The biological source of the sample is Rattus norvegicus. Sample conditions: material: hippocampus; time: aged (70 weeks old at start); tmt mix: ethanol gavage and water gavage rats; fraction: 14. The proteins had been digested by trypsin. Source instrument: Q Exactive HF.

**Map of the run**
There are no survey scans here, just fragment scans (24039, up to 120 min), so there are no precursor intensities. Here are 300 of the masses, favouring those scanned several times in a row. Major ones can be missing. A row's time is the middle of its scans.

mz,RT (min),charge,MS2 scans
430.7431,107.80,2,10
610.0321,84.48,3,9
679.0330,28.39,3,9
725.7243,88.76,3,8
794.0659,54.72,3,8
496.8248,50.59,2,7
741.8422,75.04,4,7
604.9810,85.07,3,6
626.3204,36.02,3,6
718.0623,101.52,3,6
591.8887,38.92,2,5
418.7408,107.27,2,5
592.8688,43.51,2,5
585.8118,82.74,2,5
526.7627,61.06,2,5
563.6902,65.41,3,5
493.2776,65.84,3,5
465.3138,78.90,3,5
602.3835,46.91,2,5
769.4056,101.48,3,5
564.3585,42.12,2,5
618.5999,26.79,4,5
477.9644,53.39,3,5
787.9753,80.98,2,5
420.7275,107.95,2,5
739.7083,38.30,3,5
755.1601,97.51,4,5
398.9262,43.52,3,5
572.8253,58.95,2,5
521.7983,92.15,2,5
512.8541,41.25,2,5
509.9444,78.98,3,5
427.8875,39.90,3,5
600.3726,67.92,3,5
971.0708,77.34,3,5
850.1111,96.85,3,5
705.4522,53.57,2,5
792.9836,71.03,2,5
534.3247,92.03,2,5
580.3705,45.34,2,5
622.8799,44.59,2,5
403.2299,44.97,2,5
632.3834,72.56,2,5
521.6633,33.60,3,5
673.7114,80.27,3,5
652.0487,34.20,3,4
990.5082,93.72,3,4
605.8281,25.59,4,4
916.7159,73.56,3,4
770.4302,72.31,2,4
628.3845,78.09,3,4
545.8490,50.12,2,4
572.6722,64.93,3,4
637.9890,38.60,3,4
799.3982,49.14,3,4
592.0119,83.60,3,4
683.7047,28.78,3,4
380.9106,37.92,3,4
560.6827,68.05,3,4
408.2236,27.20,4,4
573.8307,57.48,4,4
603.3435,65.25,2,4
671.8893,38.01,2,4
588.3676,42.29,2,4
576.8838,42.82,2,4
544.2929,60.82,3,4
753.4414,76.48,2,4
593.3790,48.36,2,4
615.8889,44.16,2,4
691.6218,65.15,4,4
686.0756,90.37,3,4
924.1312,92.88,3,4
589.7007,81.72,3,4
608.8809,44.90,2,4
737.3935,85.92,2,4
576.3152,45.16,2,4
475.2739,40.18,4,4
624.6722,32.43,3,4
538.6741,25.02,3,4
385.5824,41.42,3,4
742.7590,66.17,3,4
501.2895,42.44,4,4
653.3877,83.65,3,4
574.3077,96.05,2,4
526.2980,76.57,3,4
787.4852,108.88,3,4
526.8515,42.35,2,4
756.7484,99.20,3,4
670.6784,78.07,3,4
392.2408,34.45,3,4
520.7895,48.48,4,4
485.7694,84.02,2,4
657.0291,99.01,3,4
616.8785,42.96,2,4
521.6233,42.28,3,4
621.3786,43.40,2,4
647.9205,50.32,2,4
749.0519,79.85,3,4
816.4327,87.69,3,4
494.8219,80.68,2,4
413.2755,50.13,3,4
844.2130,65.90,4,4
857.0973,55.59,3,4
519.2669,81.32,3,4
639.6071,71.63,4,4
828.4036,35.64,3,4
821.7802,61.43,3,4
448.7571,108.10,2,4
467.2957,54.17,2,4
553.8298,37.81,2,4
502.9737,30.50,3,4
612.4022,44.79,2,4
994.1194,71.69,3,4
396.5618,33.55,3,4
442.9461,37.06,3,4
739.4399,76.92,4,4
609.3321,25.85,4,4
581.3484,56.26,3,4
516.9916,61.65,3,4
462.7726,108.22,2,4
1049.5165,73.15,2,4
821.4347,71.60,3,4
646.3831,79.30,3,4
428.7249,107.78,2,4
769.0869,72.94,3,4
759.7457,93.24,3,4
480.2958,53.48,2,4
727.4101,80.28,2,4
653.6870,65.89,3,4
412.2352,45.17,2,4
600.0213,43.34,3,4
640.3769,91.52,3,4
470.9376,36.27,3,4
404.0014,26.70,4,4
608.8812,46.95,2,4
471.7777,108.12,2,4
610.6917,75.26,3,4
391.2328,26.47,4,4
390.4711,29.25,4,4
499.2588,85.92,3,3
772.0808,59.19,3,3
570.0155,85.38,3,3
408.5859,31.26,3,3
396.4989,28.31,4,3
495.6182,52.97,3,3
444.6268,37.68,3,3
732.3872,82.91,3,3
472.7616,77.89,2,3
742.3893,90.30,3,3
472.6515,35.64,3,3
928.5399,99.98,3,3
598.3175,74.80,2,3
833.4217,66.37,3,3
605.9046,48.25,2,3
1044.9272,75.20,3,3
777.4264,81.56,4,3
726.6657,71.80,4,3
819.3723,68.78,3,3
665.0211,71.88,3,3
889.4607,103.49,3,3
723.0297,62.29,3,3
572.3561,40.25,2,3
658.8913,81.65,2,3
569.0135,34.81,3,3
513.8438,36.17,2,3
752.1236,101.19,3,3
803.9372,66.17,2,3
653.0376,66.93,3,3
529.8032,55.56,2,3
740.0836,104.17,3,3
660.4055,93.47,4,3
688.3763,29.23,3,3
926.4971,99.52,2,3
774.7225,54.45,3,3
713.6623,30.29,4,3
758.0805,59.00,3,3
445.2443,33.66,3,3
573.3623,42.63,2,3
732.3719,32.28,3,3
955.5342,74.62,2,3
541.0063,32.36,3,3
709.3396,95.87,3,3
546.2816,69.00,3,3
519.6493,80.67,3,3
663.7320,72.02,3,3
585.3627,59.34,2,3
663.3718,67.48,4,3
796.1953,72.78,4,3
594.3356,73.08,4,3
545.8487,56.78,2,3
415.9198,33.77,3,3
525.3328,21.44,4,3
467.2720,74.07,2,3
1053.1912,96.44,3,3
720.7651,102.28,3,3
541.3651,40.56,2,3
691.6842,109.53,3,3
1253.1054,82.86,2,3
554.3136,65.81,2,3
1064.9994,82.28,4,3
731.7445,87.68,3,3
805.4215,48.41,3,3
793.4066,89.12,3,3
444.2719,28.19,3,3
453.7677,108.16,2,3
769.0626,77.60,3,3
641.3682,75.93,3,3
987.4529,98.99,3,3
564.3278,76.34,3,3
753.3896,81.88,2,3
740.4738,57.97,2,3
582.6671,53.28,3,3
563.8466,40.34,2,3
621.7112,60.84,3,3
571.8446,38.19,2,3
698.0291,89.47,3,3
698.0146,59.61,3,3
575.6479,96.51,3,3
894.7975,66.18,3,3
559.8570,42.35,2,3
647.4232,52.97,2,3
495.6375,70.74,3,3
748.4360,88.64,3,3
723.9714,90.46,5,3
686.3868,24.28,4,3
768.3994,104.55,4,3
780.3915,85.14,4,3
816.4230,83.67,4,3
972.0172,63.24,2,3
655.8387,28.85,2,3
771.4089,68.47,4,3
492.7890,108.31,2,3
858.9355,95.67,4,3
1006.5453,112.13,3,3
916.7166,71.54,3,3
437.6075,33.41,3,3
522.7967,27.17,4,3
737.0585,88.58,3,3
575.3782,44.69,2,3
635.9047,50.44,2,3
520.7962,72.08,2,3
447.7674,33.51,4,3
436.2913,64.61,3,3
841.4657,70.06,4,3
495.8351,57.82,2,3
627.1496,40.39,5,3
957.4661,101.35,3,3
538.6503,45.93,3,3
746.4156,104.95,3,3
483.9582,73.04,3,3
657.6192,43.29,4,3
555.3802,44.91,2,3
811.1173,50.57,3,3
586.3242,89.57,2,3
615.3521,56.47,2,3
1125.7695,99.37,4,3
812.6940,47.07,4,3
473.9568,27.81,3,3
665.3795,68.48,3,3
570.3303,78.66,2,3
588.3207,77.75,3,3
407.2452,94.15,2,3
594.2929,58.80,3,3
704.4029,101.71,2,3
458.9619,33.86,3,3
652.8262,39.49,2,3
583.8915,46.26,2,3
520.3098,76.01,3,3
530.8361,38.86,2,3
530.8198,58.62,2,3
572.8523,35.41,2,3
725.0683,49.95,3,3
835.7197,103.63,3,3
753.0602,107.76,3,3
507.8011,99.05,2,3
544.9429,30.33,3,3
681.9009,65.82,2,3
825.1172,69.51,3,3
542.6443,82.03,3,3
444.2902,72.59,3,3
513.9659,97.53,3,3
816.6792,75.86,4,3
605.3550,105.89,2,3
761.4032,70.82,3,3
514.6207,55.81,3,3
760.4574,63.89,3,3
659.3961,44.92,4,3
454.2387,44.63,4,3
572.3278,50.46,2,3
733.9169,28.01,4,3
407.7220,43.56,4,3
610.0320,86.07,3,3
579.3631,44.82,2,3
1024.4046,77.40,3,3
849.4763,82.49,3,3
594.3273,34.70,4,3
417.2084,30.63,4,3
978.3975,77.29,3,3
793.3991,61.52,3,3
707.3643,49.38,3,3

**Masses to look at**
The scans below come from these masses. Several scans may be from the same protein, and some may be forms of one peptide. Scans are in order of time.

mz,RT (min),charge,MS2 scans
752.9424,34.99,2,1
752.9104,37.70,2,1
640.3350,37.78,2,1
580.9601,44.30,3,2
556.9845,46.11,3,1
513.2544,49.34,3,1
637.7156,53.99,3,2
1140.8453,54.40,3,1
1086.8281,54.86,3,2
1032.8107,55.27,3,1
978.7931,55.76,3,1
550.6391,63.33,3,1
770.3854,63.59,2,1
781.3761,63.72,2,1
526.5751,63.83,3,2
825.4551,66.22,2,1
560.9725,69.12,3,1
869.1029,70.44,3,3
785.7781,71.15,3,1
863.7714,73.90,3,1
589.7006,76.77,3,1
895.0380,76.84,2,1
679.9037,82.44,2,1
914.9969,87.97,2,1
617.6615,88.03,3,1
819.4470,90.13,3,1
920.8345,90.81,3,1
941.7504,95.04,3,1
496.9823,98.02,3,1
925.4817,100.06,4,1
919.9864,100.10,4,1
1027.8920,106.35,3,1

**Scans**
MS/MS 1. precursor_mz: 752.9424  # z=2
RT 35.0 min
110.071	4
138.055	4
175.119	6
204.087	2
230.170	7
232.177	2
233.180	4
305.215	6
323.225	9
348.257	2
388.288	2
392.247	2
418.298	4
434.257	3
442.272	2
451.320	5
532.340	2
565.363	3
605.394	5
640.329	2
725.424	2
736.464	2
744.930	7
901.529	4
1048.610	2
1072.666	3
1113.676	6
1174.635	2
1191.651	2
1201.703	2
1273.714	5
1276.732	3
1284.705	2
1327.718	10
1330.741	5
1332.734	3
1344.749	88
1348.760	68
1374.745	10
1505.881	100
Rank 1: (tmtpro)-K(tmtpro)FYGPER
Match confidence: 90%
Matched peaks: 175.119: y1 | 305.215: intact tag | 1201.703: b5 | 1330.741: b6

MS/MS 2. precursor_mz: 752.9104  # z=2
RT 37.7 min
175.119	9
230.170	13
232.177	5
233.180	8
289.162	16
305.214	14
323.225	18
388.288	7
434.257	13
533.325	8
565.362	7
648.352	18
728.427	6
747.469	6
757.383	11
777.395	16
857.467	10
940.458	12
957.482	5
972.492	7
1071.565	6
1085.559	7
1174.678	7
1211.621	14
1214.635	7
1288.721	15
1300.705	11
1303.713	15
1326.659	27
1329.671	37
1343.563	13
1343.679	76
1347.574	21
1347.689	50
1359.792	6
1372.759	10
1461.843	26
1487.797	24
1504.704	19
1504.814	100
Rank 1: (tmtpro)-EVDEYK(tmtpro)N
Match confidence: 99%
Matched peaks: 305.214: intact tag | 434.257: b1 | 533.325: b2 | 565.362: y2 | 648.352: b3 | 728.427: y3 | 777.395: b4 | 857.467: y4 | 940.458: b5 | 972.492: y5 | 1071.565: y6 | 1372.759: b6 | 1504.814: parent

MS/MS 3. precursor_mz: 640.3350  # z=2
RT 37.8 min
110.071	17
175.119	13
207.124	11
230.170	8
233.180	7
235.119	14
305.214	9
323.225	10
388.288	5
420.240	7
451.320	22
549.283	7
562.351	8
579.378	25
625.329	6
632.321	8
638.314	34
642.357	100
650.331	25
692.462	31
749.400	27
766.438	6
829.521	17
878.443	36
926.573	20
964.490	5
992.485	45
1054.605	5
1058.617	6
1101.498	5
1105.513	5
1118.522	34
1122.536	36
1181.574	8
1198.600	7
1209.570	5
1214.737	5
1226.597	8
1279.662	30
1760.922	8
Rank 1: none found

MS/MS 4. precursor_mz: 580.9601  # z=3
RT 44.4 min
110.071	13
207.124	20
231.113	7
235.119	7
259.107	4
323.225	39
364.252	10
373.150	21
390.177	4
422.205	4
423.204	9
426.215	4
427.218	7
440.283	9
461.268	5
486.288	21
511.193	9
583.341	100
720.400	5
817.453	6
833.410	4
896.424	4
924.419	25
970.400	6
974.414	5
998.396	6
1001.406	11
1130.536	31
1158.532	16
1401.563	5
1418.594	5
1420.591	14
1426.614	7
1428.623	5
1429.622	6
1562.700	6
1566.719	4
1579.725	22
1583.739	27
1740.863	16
Rank 1: unassigned

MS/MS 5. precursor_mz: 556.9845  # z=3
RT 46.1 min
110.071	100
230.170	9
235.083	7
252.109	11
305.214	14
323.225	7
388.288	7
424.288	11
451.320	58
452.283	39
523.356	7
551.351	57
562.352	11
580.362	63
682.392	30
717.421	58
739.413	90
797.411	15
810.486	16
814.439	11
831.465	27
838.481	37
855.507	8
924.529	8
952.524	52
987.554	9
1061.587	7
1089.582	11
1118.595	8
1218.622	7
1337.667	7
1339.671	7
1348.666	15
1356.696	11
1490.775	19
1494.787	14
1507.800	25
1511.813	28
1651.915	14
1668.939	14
Rank 1: (tmtpro)-FVMGVNHEK(tmtpro)
Match confidence: 99%
Matched peaks: 110.071: Imm-H | 252.109: int NH | 305.214: intact tag | 424.288: a1 | 451.320: y1 | 452.283: b1 | 523.356: a2 | 551.351: b2 | 562.352: y2-18 | 580.362: y2 | 682.392: b3 | 717.421: y3 | 739.413: b4 | 810.486: a5 | 814.439: y4-17 | 831.465: y4 | 838.481: b5 | 924.529: a6 | 952.524: b6 | 987.554: y6 | 1061.587: a7 | 1089.582: b7 | 1118.595: y7 | 1218.622: b8 | 1668.939: parent

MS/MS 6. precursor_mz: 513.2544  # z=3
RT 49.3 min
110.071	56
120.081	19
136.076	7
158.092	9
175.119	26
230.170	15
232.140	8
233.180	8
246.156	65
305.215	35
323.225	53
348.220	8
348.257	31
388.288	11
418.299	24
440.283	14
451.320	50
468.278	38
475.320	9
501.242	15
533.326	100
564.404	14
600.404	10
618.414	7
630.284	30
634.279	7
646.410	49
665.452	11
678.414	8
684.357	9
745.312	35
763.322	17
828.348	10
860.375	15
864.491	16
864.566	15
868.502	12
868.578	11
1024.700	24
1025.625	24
Rank 1: (tmtpro)-LDLM(ox)DEGT(-h2o)DAR
Match confidence: 65%
Other contenders: (tmtpro)-LDLM(ox)DEGTD(-h2o)AR 20%; other 15%
The peaks do not settle the modification site.
Matched peaks (first sequence): 158.092: y1-17 | 175.119: y1 | 246.156: y2 | 305.215: intact tag | 418.299: b1 | 501.242: y5 | 533.326: b2 | 618.414: a3 | 630.284: y6 | 646.410: b3 | 745.312: y7 | 828.348: y8-64

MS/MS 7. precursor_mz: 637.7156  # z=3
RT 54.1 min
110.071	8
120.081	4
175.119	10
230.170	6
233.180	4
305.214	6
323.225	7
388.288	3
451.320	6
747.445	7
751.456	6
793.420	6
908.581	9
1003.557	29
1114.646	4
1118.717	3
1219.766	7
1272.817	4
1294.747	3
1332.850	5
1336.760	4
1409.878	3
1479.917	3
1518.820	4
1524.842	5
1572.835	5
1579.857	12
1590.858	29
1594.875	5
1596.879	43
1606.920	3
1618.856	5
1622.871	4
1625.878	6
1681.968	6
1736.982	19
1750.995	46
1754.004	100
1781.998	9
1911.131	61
Rank 1: (tmtpro)-NGK(tmtpro)PITIFQER
Match confidence: 85%
Other contenders: other 15%
Matched peaks: 120.081: Imm-F | 175.119: y1 | 305.214: intact tag | 793.420: y6 | 908.581: b3 | 1003.557: y8 | 1118.717: b5 | 1219.766: b6 | 1332.850: b7 | 1479.917: b8 | 1911.131: parent

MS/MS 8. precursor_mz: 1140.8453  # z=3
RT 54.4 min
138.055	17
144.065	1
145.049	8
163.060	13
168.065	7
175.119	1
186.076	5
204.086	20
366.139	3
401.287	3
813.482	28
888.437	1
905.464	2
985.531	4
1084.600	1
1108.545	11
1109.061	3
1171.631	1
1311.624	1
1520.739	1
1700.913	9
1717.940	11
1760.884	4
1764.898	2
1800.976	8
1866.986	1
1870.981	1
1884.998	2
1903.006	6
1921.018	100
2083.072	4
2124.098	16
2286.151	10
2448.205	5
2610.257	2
Rank 1: (tmtpro)-N(HexNAc2Hex8)QSVGDPTVDLIR
Match confidence: 90%
Matched peaks: 138.055: HexNAc fragment oxonium | 144.065: HexNAc fragment oxonium | 168.065: HexNAc-2H2O oxonium | 175.119: y1 | 186.076: HexNAc-H2O oxonium | 204.086: HexNAc oxonium | 366.139: HexHexNAc oxonium | 401.287: y3 | 813.482: y7 | 888.437: b6-17 | 905.464: b6 | 985.531: y9 | 1084.600: y10 | 1171.631: y11 | 1717.940: Y0 | 1921.018: Y1 | 2124.098: Y2 | 2286.151: Y3 | 2448.205: Y4 | 2610.257: Y5

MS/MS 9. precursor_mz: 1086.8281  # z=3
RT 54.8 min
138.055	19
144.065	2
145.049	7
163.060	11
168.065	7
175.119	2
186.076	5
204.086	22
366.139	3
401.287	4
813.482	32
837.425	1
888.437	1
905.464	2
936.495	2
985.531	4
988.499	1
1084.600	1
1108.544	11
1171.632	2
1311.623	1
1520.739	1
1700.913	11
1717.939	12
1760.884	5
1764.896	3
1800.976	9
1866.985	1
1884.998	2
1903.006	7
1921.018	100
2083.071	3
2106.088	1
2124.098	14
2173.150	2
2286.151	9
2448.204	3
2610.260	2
Rank 1: (tmtpro)-N(HexNAc2Hex7)QSVGDPTVDLIR
Match confidence: 90%
Matched peaks: 138.055: HexNAc fragment oxonium | 144.065: HexNAc fragment oxonium | 168.065: HexNAc-2H2O oxonium | 175.119: y1 | 186.076: HexNAc-H2O oxonium | 204.086: HexNAc oxonium | 366.139: HexHexNAc oxonium | 401.287: y3 | 813.482: y7 | 888.437: b6-17 | 905.464: b6 | 985.531: y9 | 1084.600: y10 | 1171.632: y11 | 1717.939: Y0 | 1921.018: Y1 | 2124.098: Y2 | 2286.151: Y3 | 2448.204: Y4 | 2610.260: Y5

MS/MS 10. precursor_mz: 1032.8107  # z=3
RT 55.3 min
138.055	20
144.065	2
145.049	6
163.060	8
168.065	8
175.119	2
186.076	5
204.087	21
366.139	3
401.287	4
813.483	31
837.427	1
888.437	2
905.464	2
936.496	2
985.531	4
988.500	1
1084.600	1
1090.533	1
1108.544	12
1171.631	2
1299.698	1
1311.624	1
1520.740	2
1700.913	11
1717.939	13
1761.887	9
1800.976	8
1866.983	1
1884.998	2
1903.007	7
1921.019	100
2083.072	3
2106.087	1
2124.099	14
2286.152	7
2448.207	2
Rank 1: (tmtpro)-N(HexNAc2Hex6)QSVGDPTVDLIR
Match confidence: 90%
Matched peaks: 138.055: HexNAc fragment oxonium | 144.065: HexNAc fragment oxonium | 168.065: HexNAc-2H2O oxonium | 175.119: y1 | 186.076: HexNAc-H2O oxonium | 204.087: HexNAc oxonium | 366.139: HexHexNAc oxonium | 401.287: y3 | 813.483: y7 | 888.437: b6-17 | 905.464: b6 | 985.531: y9 | 1084.600: y10 | 1171.631: y11 | 1299.698: y12 | 1717.939: Y0 | 1921.019: Y1 | 2124.099: Y2 | 2286.152: Y3 | 2448.207: Y4

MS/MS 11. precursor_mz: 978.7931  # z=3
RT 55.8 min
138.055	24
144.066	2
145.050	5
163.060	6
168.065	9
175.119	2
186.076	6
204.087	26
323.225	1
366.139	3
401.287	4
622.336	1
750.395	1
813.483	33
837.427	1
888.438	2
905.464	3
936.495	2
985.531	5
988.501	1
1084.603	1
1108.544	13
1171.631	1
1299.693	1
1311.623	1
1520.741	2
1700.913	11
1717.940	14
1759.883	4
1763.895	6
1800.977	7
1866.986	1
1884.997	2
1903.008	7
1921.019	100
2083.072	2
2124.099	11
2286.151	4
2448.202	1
Rank 1: (tmtpro)-N(HexNAc2Hex5)QSVGDPTVDLIR
Match confidence: 90%
Matched peaks: 138.055: HexNAc fragment oxonium | 144.066: HexNAc fragment oxonium | 168.065: HexNAc-2H2O oxonium | 175.119: y1 | 186.076: HexNAc-H2O oxonium | 204.087: HexNAc oxonium | 366.139: HexHexNAc oxonium | 401.287: y3 | 813.483: y7 | 888.438: b6-17 | 905.464: b6 | 985.531: y9 | 1084.603: y10 | 1171.631: y11 | 1299.693: y12 | 1717.940: Y0 | 1921.019: Y1 | 2124.099: Y2 | 2286.151: Y3 | 2448.202: Y4

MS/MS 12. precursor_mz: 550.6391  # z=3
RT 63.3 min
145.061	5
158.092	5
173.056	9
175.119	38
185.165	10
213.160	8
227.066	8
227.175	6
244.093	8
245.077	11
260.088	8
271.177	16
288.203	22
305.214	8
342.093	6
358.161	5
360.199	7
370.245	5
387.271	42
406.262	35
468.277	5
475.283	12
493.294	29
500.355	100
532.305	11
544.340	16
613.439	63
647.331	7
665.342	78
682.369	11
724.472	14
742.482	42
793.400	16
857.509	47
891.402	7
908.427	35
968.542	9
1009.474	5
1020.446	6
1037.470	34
Rank 1: (tmtpro)-TSGN(deam)QDEILVIR
Match confidence: 99%
Matched peaks: 145.061: int SG | 158.092: y1-17 | 173.056: int GN(deam) | 175.119: y1 | 185.165: int LV-28 | 213.160: int LV | 227.066: int DE-18 | 227.175: int IL | 244.093: int N(deam)Q | 245.077: int DE | 260.088: int SGN(deam) | 271.177: y2-17 | 288.203: y2 | 305.214: intact tag | 358.161: int DEI | 370.245: y3-17 | 387.271: y3 | 406.262: b1 | 475.283: b2-18 | 493.294: b2 | 500.355: y4 | 532.305: b3-18 | 613.439: y5 | 647.331: b4-18 | 665.342: b4 | 724.472: y6-18 | 742.482: y6 | 793.400: b5 | 857.509: y7 | 891.402: b6-17 | 908.427: b6 | 968.542: y8-17 | 1009.474: a7 | 1020.446: b7-17 | 1037.470: b7

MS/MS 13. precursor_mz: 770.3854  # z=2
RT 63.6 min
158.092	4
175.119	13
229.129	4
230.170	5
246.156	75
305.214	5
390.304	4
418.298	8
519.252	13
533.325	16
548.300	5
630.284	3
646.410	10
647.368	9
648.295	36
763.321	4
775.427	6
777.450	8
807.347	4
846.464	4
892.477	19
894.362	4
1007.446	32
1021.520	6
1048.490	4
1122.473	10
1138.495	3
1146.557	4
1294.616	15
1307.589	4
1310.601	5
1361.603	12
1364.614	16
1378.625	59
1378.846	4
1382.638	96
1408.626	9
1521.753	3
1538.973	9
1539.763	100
Rank 1: (tmtpro)-LDLMDEGTDAR
Match confidence: 99%
Matched peaks: 158.092: y1-17 | 175.119: y1 | 229.129: y2-17 | 246.156: y2 | 305.214: intact tag | 390.304: a1 | 418.298: b1 | 519.252: y5 | 533.325: b2 | 630.284: y6-18 | 646.410: b3 | 648.295: y6 | 763.321: y7 | 777.450: b4 | 892.477: b5 | 894.362: y8 | 1007.446: y9 | 1021.520: b6 | 1122.473: y10 | 1294.616: b9 | 1539.763: parent

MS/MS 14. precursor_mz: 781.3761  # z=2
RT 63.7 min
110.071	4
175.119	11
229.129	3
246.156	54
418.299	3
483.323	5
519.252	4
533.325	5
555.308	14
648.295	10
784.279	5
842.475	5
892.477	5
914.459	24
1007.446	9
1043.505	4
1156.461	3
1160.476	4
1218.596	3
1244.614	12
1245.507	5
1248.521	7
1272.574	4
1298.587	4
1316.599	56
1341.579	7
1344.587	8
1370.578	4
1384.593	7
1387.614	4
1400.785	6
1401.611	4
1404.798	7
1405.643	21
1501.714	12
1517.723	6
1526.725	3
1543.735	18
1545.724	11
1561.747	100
Compared with scan 13, this peptide measures about 21.98 Da heavier. Shared peaks include scan 13's b1, y1, y2, y5, y6 and y9. Shifted by that mass: scan 13's b2 to 555.308, b5 to 914.459, b6 to 1043.505, b9 to 1316.599.
Rank 1: (tmtpro)-LDLMDEGTDAR + a sodium ion in place of a proton (+21.982 Da) (site open)
Match confidence: 90%
Matched peaks: 175.119: y1 | 229.129: y2-17 | 246.156: y2 | 418.299: b1 | 519.252: y5 | 555.308: b2 | 648.295: y6 | 914.459: b5 | 1007.446: y9 | 1043.505: b6 | 1298.587: b9-18 | 1316.599: b9 | 1561.747: parent

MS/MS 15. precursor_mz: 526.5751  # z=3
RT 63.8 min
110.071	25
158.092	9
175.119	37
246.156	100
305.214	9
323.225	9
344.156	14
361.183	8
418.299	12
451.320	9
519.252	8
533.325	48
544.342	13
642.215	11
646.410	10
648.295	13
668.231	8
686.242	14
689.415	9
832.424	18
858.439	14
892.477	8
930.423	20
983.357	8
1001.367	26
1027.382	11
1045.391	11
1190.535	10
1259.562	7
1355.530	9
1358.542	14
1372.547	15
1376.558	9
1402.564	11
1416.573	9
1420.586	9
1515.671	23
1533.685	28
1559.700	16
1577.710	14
Against scan 13, this peptide measures about 37.95 Da heavier. The peaks in common include that scan's b1, b2, b3, y1, y2, y5 and y6. Shifted by that mass: that scan's b5 to 930.423, y9 to 1045.391.
Rank 1: (tmtpro)-LDLMDEGTDAR, carrying a calcium ion in place of two protons (+37.947 Da) at an undetermined site
Match confidence: 90%
Matched peaks: 158.092: y1-17 | 175.119: y1 | 246.156: y2 | 305.214: intact tag | 344.156: y3-17 | 361.183: y3 | 418.299: b1 | 519.252: y5 | 533.325: b2 | 646.410: b3 | 648.295: y6 | 930.423: b5 | 1027.382: y9-18 | 1045.391: y9 | 1577.710: parent

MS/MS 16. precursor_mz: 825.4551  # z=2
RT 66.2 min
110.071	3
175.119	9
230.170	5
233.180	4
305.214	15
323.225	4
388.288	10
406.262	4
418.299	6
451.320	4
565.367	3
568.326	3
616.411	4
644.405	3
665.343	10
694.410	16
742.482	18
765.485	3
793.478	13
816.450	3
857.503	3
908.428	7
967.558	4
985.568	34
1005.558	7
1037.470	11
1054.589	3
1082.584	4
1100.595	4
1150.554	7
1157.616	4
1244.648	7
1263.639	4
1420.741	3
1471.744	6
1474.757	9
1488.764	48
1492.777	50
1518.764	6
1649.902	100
Same neutral mass as scan 12, in a different charge state, but 3 min later. The peaks in common include that scan's b1, b4, b6, b7, y1, y6 and y7.
Rank 1: (tmtpro)-TSGN(deam)QDEILVIR
Match confidence: 99%
Matched peaks: 175.119: y1 | 305.214: intact tag | 406.262: b1 | 665.343: b4 | 742.482: y6 | 816.450: parent-18(2+) | 857.503: y7 | 908.428: b6 | 967.558: y8-18 | 985.568: y8 | 1037.470: b7 | 1082.584: y9-18 | 1100.595: y9 | 1150.554: b8 | 1157.616: y10 | 1244.648: y11 | 1263.639: b9 | 1649.902: parent

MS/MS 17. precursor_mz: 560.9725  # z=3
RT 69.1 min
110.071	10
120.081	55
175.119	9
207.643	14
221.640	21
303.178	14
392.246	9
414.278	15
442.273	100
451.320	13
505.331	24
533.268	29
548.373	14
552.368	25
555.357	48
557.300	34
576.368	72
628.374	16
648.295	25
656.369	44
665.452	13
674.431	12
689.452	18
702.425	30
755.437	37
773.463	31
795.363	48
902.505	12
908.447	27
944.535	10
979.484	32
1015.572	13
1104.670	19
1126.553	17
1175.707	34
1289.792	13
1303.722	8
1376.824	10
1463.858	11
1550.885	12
Rank 1: (tmtpro)-HIFALFN(deam)TEQR
Match confidence: 99%
Matched peaks: 110.071: Imm-H | 120.081: Imm-F | 175.119: y1 | 221.640: b1(2+) | 303.178: y2 | 414.278: a1 | 442.273: b1 | 533.268: y4 | 555.357: b2 | 648.295: y5 | 674.431: a3 | 702.425: b3 | 773.463: b4 | 795.363: y6 | 908.447: y7 | 979.484: y8 | 1126.553: y9

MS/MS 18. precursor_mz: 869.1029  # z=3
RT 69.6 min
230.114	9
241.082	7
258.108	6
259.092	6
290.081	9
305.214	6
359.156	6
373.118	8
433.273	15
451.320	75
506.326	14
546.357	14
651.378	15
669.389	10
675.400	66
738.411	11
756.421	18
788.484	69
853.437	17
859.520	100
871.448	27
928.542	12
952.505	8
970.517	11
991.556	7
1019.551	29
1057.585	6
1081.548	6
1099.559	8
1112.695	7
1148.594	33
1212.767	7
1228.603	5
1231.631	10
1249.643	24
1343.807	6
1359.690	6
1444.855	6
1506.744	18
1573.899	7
Rank 1: (tmtpro)-QLELAC(cam)ETQEEVDSW(diox)K(tmtpro)
Match confidence: 90%
Matched peaks: 230.114: int TQ | 241.082: int EE-18 | 258.108: int QE | 259.092: int EE | 290.081: int C(cam)E | 305.214: intact tag | 359.156: int ETQ | 433.273: b1 | 451.320: y1 | 546.357: b2 | 651.378: y2-18 | 669.389: y2 | 675.400: b3 | 738.411: y3-18 | 756.421: y3 | 788.484: b4 | 853.437: y4-18 | 859.520: b5 | 871.448: y4 | 952.505: y5-18 | 970.517: y5 | 991.556: a6 | 1019.551: b6 | 1081.548: y6-18 | 1099.559: y6 | 1148.594: b7 | 1228.603: y7 | 1231.631: b8-18 | 1249.643: b8 | 1359.690: b9-18 | 1506.744: b10

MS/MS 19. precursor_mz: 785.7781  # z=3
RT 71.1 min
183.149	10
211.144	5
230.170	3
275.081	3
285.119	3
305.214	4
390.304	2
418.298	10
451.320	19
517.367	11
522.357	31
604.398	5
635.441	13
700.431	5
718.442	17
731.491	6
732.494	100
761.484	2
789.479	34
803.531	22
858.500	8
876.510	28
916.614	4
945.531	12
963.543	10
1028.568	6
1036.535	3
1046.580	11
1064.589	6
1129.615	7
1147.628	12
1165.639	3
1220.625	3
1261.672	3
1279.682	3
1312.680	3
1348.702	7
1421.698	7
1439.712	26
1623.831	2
Rank 1: (tmtpro)-IVSNASSTTNC(cam)LAPLAK(tmtpro)
Match confidence: 99%
Matched peaks: 183.149: int PL-28 | 211.144: int PL | 275.081: int NC(cam) | 305.214: intact tag | 390.304: a1 | 418.298: b1 | 451.320: y1 | 517.367: b2 | 522.357: y2 | 604.398: b3 | 635.441: y3 | 700.431: b4-18 | 718.442: b4 | 732.494: y4 | 761.484: a5 | 789.479: b5 | 803.531: y5 | 858.500: b6-18 | 876.510: b6 | 916.614: y6 | 945.531: b7-18 | 963.543: b7 | 1046.580: b8-18 | 1064.589: b8 | 1147.628: b9-18 | 1165.639: b9 | 1261.672: b10-18 | 1279.682: b10 | 1421.698: b11-18 | 1439.712: b11 | 1623.831: b13

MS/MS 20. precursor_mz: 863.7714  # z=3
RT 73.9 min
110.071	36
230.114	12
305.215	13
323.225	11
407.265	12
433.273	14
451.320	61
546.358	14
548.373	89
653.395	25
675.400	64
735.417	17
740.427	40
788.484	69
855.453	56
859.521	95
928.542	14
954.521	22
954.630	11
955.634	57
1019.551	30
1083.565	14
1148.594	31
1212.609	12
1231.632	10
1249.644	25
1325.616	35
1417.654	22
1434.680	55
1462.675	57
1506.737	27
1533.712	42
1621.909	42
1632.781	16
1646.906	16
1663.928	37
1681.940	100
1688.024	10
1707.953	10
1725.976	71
Against scan 18, the neutral mass is about 15.99 Da lighter. Shared peaks include scan 18's b3, b4, b5, b6, b7, b8, b10 and y1. Shifted by that mass: scan 18's y2 to 653.395, y3 to 740.427, y4 to 855.453, y5 to 954.521, y6 to 1083.565.
Rank 1: (tmtpro)-QLELAC(cam)ETQEEVDSW(ox)K(tmtpro)
Match confidence: 90%
Matched peaks: 230.114: int TQ | 305.215: intact tag | 433.273: b1 | 451.320: y1 | 546.358: b2 | 653.395: y2 | 675.400: b3 | 740.427: y3 | 788.484: b4 | 855.453: y4 | 859.521: b5 | 954.521: y5 | 1019.551: b6 | 1083.565: y6 | 1148.594: b7 | 1212.609: y7 | 1231.632: b8-18 | 1249.644: b8 | 1506.737: b10

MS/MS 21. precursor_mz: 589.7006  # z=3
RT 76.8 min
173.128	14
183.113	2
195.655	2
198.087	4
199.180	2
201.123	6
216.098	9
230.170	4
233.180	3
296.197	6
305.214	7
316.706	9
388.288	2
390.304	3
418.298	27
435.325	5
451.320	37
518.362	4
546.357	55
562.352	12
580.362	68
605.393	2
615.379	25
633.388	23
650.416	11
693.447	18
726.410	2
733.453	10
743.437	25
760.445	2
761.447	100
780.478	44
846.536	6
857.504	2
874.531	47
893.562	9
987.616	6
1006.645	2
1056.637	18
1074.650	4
Rank 1: (tmtpro)-LQSQLLSIEK(tmtpro)
Match confidence: 50%
Other contenders: (tmtpro)-LQSQLLSLEK(tmtpro) 50%
Leucine and isoleucine cannot be told apart here.
Matched peaks (first sequence): 173.128: int LS-28 | 183.113: int LS-18 | 198.087: int QS-18 | 201.123: int LS | 216.098: int QS | 305.214: intact tag | 390.304: a1 | 418.298: b1 | 451.320: y1 | 518.362: a2 | 546.357: b2 | 562.352: y2-18 | 580.362: y2 | 605.393: a3 | 615.379: b3-18 | 633.388: b3 | 693.447: y3 | 733.453: a4 | 743.437: b4-18 | 761.447: b4 | 780.478: y4 | 846.536: a5 | 857.504: b5-17 | 874.531: b5 | 893.562: y5 | 987.616: b6 | 1006.645: y6 | 1056.637: b7-18 | 1074.650: b7

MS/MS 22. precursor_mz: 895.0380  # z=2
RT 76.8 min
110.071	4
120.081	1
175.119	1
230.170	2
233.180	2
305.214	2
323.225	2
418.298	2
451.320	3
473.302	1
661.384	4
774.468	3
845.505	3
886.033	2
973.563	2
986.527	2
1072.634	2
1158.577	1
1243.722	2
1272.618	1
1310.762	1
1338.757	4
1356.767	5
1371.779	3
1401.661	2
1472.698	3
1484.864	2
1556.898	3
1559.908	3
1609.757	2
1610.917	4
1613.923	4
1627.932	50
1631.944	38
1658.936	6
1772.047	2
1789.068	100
Rank 1: (tmtpro)-LQSQLLSIEK(tmtpro) plus a sodium ion in place of a proton (+21.982 Da), site not determined
Match confidence: 25%
Other contenders: (tmtpro)-LQSQLLSLEK(tmtpro) plus a sodium ion in place of a proton (+21.982 Da), site not determined 10%; (tmtpro)-LAGDMK(tmtpro)NK(tmtpro) 5%; other 60%
Matched peaks (first sequence): 305.214: intact tag | 418.298: b1 | 451.320: y1 | 886.033: parent-18(2+) | 1243.722: y8 | 1310.762: a9 | 1338.757: b9 | 1371.779: y9 | 1789.068: parent

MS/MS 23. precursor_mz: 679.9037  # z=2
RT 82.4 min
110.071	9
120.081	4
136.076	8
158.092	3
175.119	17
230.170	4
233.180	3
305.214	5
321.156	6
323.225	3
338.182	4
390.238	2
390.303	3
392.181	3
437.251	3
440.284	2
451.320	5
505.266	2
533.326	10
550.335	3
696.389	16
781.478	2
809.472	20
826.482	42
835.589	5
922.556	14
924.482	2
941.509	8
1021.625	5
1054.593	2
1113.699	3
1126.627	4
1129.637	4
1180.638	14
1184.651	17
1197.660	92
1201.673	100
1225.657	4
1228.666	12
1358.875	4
Rank 1: (tmtpro)-IDYILVYR
Match confidence: 99%
Matched peaks: 136.076: Imm-Y | 158.092: y1-17 | 175.119: y1 | 305.214: intact tag | 321.156: y2-17 | 338.182: y2 | 390.238: int YIL | 390.303: a1 | 392.181: int DYI | 437.251: y3 | 505.266: int DYIL | 533.326: b2 | 550.335: y4 | 696.389: b3 | 781.478: a4 | 809.472: b4 | 826.482: y6 | 922.556: b5 | 924.482: y7-17 | 941.509: y7 | 1021.625: b6

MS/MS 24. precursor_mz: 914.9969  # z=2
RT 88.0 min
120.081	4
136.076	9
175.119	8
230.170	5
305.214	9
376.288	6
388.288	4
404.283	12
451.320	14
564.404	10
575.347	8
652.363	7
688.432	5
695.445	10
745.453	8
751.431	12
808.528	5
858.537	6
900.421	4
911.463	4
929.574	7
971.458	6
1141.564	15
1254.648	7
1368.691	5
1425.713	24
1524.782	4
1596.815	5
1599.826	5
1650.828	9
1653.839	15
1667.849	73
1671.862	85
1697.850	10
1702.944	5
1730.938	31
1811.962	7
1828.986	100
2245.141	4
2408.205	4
Rank 1: (tmtpro)-VGNLGLATSFFNER
Match confidence: 99%
Matched peaks: 120.081: Imm-F | 175.119: y1 | 305.214: intact tag | 376.288: a1 | 404.283: b1 | 575.347: b3 | 688.432: b4 | 745.453: b5 | 858.537: b6 | 900.421: y7 | 929.574: b7 | 971.458: y8 | 1141.564: y10 | 1254.648: y11 | 1368.691: y12 | 1425.713: y13 | 1828.986: parent

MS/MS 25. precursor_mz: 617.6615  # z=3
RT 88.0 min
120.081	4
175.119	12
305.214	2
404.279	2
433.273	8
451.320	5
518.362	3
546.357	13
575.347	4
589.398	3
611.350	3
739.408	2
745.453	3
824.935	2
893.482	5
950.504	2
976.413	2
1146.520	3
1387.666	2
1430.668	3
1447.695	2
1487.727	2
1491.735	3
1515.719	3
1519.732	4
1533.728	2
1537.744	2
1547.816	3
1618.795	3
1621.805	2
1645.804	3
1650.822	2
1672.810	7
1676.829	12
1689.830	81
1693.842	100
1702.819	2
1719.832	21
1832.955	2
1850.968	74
Rank 1: (tmtpro)-VGNLGLATSFFNER with a sodium ion in place of a proton (+21.982 Da) (unlocalised)
Match confidence: 40%
Other contenders: other 60%
Matched peaks: 120.081: Imm-F | 175.119: y1 | 305.214: intact tag | 404.279: b1 | 575.347: b3 | 745.453: b5 | 976.413: y8-17 | 1146.520: y10-17 | 1430.668: y13-17 | 1447.695: y13 | 1850.968: parent

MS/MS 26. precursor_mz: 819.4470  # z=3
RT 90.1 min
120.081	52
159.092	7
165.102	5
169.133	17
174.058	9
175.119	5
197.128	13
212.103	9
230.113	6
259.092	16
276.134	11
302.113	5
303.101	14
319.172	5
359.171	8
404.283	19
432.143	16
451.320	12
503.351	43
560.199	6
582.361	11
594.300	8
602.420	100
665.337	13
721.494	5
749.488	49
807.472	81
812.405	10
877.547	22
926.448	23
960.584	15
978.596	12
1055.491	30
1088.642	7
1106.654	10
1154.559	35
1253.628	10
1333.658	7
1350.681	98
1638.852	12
Rank 1: (tmtpro)-VVVFQTQPVVENFAFQGSR
Match confidence: 99%
Matched peaks: 120.081: Imm-F | 169.133: int PV-28 | 175.119: y1 | 197.128: int PV | 212.103: int QT-18 | 230.113: int QT | 276.134: int FQ | 319.172: y3 | 404.283: b1 | 503.351: b2 | 594.300: y5 | 602.420: b3 | 665.337: y6 | 721.494: a4 | 749.488: b4 | 812.405: y7 | 877.547: b5 | 926.448: y8 | 960.584: b6-18 | 978.596: b6 | 1055.491: y9 | 1088.642: b7-18 | 1106.654: b7 | 1154.559: y10 | 1253.628: y11 | 1333.658: y12-17 | 1350.681: y12

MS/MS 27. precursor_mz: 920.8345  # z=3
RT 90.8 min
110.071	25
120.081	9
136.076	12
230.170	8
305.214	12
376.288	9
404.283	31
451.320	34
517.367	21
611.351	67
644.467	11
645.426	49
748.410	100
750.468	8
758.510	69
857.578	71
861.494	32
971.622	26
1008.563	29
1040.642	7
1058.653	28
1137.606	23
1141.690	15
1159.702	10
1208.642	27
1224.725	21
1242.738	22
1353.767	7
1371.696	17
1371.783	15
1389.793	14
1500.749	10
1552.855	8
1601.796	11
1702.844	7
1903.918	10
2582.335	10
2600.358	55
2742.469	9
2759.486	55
Rank 1: (tmtpro)-VLQLVNSTTEYAEFLHC(cam)K(tmtpro)
Match confidence: 99%
Matched peaks: 110.071: Imm-H | 120.081: Imm-F | 136.076: Imm-Y | 305.214: intact tag | 376.288: a1 | 404.283: b1 | 451.320: y1 | 517.367: b2 | 611.351: y2 | 645.426: b3 | 748.410: y3 | 758.510: b4 | 857.578: b5 | 861.494: y4 | 971.622: b6 | 1008.563: y5 | 1040.642: b7-18 | 1058.653: b7 | 1137.606: y6 | 1141.690: b8-18 | 1159.702: b8 | 1208.642: y7 | 1242.738: b9-18 | 1371.696: y8 | 1371.783: b10-18 | 1389.793: b10 | 1500.749: y9 | 1552.855: b11 | 1601.796: y10 | 1702.844: y11 | 1903.918: y13

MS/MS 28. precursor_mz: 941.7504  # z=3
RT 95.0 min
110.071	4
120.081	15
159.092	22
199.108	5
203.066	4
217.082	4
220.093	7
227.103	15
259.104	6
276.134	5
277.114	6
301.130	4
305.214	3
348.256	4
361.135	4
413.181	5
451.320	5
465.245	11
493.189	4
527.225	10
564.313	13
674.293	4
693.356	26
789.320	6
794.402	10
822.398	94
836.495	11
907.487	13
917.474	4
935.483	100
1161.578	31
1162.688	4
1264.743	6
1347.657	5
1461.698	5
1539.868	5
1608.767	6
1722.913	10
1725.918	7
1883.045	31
Rank 1: (tmtpro)-C(cam)VEELPEWNFDGSSTFQSEGSN
Match confidence: 99%
Matched peaks: 120.081: Imm-F | 159.092: Imm-W | 199.108: int PE-28 | 203.066: y2-17 | 217.082: int SE | 220.093: y2 | 227.103: int PE | 259.104: y3-18 | 276.134: int FQ | 277.114: y3 | 301.130: int WN | 305.214: intact tag | 361.135: int SEGS | 413.181: int PEW | 465.245: b1 | 493.189: y5 | 527.225: int PEWN | 564.313: b2 | 674.293: int PEWNF | 693.356: b3 | 789.320: int PEWNFD | 794.402: a4 | 822.398: b4 | 907.487: a5 | 917.474: b5-18 | 935.483: b5 | 1161.578: b7 | 1347.657: b8 | 1461.698: b9 | 1608.767: b10

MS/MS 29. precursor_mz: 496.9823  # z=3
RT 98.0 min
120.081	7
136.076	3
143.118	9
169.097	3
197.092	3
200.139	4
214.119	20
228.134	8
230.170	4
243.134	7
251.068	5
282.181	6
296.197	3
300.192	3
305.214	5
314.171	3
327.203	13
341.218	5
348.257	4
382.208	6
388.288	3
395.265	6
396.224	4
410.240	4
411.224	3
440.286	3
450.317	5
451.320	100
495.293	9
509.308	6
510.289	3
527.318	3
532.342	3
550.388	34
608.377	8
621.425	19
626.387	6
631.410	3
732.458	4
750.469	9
Rank 1: VNLLSVLEAVK(tmtpro)
Match confidence: 99%
Matched peaks: 197.092: b2-17 | 200.139: int NL-28 | 214.119: b2 | 228.134: int NL | 243.134: int LE | 282.181: int LSV-18 | 300.192: int LSV | 305.214: intact tag | 314.171: int LEA | 327.203: b3 | 341.218: int NLL | 440.286: b4 | 451.320: y1 | 509.308: b5-18 | 510.289: b5-17 | 527.318: b5 | 550.388: y2 | 608.377: b6-18 | 621.425: y3 | 626.387: b6 | 732.458: y4-18 | 750.469: y4

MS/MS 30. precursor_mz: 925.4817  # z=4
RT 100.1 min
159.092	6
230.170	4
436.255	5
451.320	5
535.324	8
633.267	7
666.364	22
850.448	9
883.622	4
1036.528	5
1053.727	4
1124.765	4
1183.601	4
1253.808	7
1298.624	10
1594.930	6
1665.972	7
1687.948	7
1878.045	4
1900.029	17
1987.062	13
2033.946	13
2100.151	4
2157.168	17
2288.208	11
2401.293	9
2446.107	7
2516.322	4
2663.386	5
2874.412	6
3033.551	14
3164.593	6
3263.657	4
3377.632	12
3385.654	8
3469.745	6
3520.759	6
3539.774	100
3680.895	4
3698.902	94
Rank 1: (tmtpro)-MVMPSWFDLMGLSPDAPEDEAGIK(tmtpro)K(tmtpro) with a sodium ion in place of a proton (+21.982 Da); the site is not settled
Match confidence: 90%
Matched peaks: 159.092: Imm-W | 436.255: b1 | 451.320: y1 | 535.324: b2 | 633.267: int PSWFD | 666.364: b3 | 850.448: b5 | 883.622: y2 | 1036.528: b6 | 1053.727: y4 | 1124.765: y5 | 1183.601: b7 | 1253.808: y6 | 1298.624: b8 | 1594.930: y9 | 1665.972: y10 | 1900.029: y12 | 1987.062: y13 | 2033.946: b15 | 2100.151: y14 | 2157.168: y15 | 2288.208: y16 | 2401.293: y17 | 2446.107: b19 | 2516.322: y18 | 2663.386: y19 | 3033.551: y22 | 3164.593: y23 | 3263.657: y24 | 3698.902: parent

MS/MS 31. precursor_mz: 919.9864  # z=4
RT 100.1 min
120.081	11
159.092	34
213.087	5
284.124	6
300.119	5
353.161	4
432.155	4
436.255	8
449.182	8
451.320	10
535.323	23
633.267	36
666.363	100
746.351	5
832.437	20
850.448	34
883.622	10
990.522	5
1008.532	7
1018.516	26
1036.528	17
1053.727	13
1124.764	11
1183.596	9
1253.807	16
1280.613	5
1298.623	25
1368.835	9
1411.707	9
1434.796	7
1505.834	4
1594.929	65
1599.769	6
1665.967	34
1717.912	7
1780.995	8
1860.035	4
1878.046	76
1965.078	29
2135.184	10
Compared with scan 30, this peptide measures about 21.98 Da lighter. Recurring here: scan 30's b8, y1, y2, y4, y5, y6, y9 and y10. Moved by the same mass: that scan's y12 to 1878.046, y13 to 1965.078, y15 to 2135.184.
Rank 1: (tmtpro)-MVMPSWFDLMGLSPDAPEDEAGIK(tmtpro)K(tmtpro)
Match confidence: 99%
Matched peaks: 120.081: Imm-F | 159.092: Imm-W | 213.087: int PD | 284.124: int PDA | 300.119: int SPD | 436.255: b1 | 449.182: int WFD | 451.320: y1 | 535.323: b2 | 633.267: int PSWFD | 666.363: b3 | 746.351: int PSWFDL | 832.437: b5-18 | 850.448: b5 | 883.622: y2 | 1008.532: a6 | 1018.516: b6-18 | 1036.528: b6 | 1053.727: y4 | 1124.764: y5 | 1183.596: b7 | 1253.807: y6 | 1280.613: b8-18 | 1298.623: b8 | 1368.835: y7 | 1411.707: b9 | 1594.929: y9 | 1599.769: b11 | 1665.967: y10 | 1780.995: y11 | 1860.035: y12-18 | 1878.046: y12 | 1965.078: y13 | 2135.184: y15

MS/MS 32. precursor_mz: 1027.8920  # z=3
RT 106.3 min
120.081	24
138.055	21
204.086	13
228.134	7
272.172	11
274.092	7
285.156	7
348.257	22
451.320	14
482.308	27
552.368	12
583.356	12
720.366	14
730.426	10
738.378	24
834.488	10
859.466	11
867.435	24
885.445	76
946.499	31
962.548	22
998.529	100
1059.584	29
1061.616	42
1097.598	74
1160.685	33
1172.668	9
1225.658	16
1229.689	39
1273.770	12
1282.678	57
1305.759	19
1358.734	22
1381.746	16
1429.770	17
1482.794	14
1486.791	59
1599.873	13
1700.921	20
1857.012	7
Rank 1: (tmtpro)-GMGSTFIVQGVTLGAEGIISEFTPLPR
Match confidence: 99%
Matched peaks: 120.081: Imm-F | 228.134: int VQ | 272.172: y2 | 285.156: int VQG | 482.308: y4 | 583.356: y5 | 720.366: b5-18 | 730.426: y6 | 738.378: b5 | 859.466: y7 | 867.435: b6-18 | 885.445: b6 | 946.499: y8 | 998.529: b7 | 1059.584: y9 | 1097.598: b8 | 1172.668: y10 | 1225.658: b9 | 1229.689: y11 | 1282.678: b10 | 1358.734: y12 | 1381.746: b11 | 1429.770: y13 | 1482.794: b12 | 1486.791: y14 | 1599.873: y15 | 1700.921: y16 | 1857.012: y18

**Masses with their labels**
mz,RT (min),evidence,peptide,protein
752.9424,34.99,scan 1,(tmtpro)-K(tmtpro)FYGPER,Prxl2a
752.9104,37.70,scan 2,(tmtpro)-EVDEYK(tmtpro)N,Dnm1
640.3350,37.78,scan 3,not assigned,-
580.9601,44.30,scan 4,not assigned,-
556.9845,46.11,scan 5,(tmtpro)-FVMGVNHEK(tmtpro),Gapdh
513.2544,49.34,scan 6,(tmtpro)-LDLM(ox)DEGT(-h2o)DAR (site uncertain),Dnm1 (or a close relative)
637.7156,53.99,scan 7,(tmtpro)-NGK(tmtpro)PITIFQER,Gapdh
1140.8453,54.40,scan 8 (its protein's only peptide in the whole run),(tmtpro)-N(HexNAc2Hex8)QSVGDPTVDLIR,Scarb2 (rests on one peptide)
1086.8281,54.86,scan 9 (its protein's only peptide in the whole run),(tmtpro)-N(HexNAc2Hex7)QSVGDPTVDLIR,Scarb2 (rests on one peptide)
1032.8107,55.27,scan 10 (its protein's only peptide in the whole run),(tmtpro)-N(HexNAc2Hex6)QSVGDPTVDLIR,Scarb2 (rests on one peptide)
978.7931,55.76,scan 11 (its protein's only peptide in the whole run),(tmtpro)-N(HexNAc2Hex5)QSVGDPTVDLIR,Scarb2 (rests on one peptide)
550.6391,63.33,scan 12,(tmtpro)-TSGN(deam)QDEILVIR,Dnm1
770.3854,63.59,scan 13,(tmtpro)-LDLMDEGTDAR,Dnm1 (or a close relative)
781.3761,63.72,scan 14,(tmtpro)-LDLMDEGTDAR with a sodium ion in place of a proton (+21.982 Da); the site is not settled,Dnm1 (or a close relative)
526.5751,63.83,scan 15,"(tmtpro)-LDLMDEGTDAR, carrying a calcium ion in place of two protons (+37.947 Da) at an undetermined site",Dnm1 (or a close relative)
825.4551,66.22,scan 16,(tmtpro)-TSGN(deam)QDEILVIR,Dnm1
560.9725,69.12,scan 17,(tmtpro)-HIFALFN(deam)TEQR,Dnm1
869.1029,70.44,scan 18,(tmtpro)-QLELAC(cam)ETQEEVDSW(diox)K(tmtpro),Dnm1
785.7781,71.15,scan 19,(tmtpro)-IVSNASSTTNC(cam)LAPLAK(tmtpro),a variant or close relative of Gapdh
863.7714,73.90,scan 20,(tmtpro)-QLELAC(cam)ETQEEVDSW(ox)K(tmtpro),Dnm1
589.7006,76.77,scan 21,(tmtpro)-LQSQLLSIEK(tmtpro) (I or L uncertain),Dnm1 (or a close relative)
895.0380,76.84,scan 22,(tmtpro)-LQSQLLSIEK(tmtpro) with a sodium ion in place of a proton (+21.982 Da) (unlocalised) (only a guess),"Dnm1 (or a close relative), if the peptide is right"
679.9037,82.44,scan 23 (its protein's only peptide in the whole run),(tmtpro)-IDYILVYR,Ano3 (rests on one peptide)
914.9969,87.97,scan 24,(tmtpro)-VGNLGLATSFFNER,Ddx3x
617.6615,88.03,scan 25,"(tmtpro)-VGNLGLATSFFNER, carrying a sodium ion in place of a proton (+21.982 Da) at an undetermined site (only a guess)","Ddx3x, if the peptide is right"
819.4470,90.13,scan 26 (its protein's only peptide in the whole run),(tmtpro)-VVVFQTQPVVENFAFQGSR,Tmem59l (rests on one peptide)
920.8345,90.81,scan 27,(tmtpro)-VLQLVNSTTEYAEFLHC(cam)K(tmtpro),Dnm1
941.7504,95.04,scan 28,(tmtpro)-C(cam)VEELPEWNFDGSSTFQSEGSN,Glul
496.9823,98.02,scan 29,VNLLSVLEAVK(tmtpro),Prxl2a
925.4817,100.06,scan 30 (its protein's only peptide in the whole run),"(tmtpro)-MVMPSWFDLMGLSPDAPEDEAGIK(tmtpro)K(tmtpro) and a sodium ion in place of a proton (+21.982 Da), position not fixed by the fragments",Lypla2 (rests on one peptide)
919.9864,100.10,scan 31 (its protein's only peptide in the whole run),(tmtpro)-MVMPSWFDLMGLSPDAPEDEAGIK(tmtpro)K(tmtpro),Lypla2 (rests on one peptide)
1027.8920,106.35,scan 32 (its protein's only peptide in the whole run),(tmtpro)-GMGSTFIVQGVTLGAEGIISEFTPLPR,Slc25a46 (rests on one peptide)

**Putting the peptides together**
- Scans 1 and 29: 2 peptides of Peroxiredoxin-like 2A (Prxl2a, Q6AXX6). These scans cover residues 139-145 and 207-217 of its 229 residues.
- Scans 2, 6, 12, 13, 14, 15, 16, 17, 18, 20, 21 and 27: 7 peptides of Dynamin-1 (Dnm1, P21575). These scans cover residues 70-87, 207-217, 300-316, 511-522, 584-594 and 602-617 of its 864 residues. 2 of the peptides could also come from a close relative. Scan 22 may belong here too.
- Scans 5, 7 and 19: 3 peptides of Glyceraldehyde-3-phosphate dehydrogenase (Gapdh, P04797) or of its close relatives.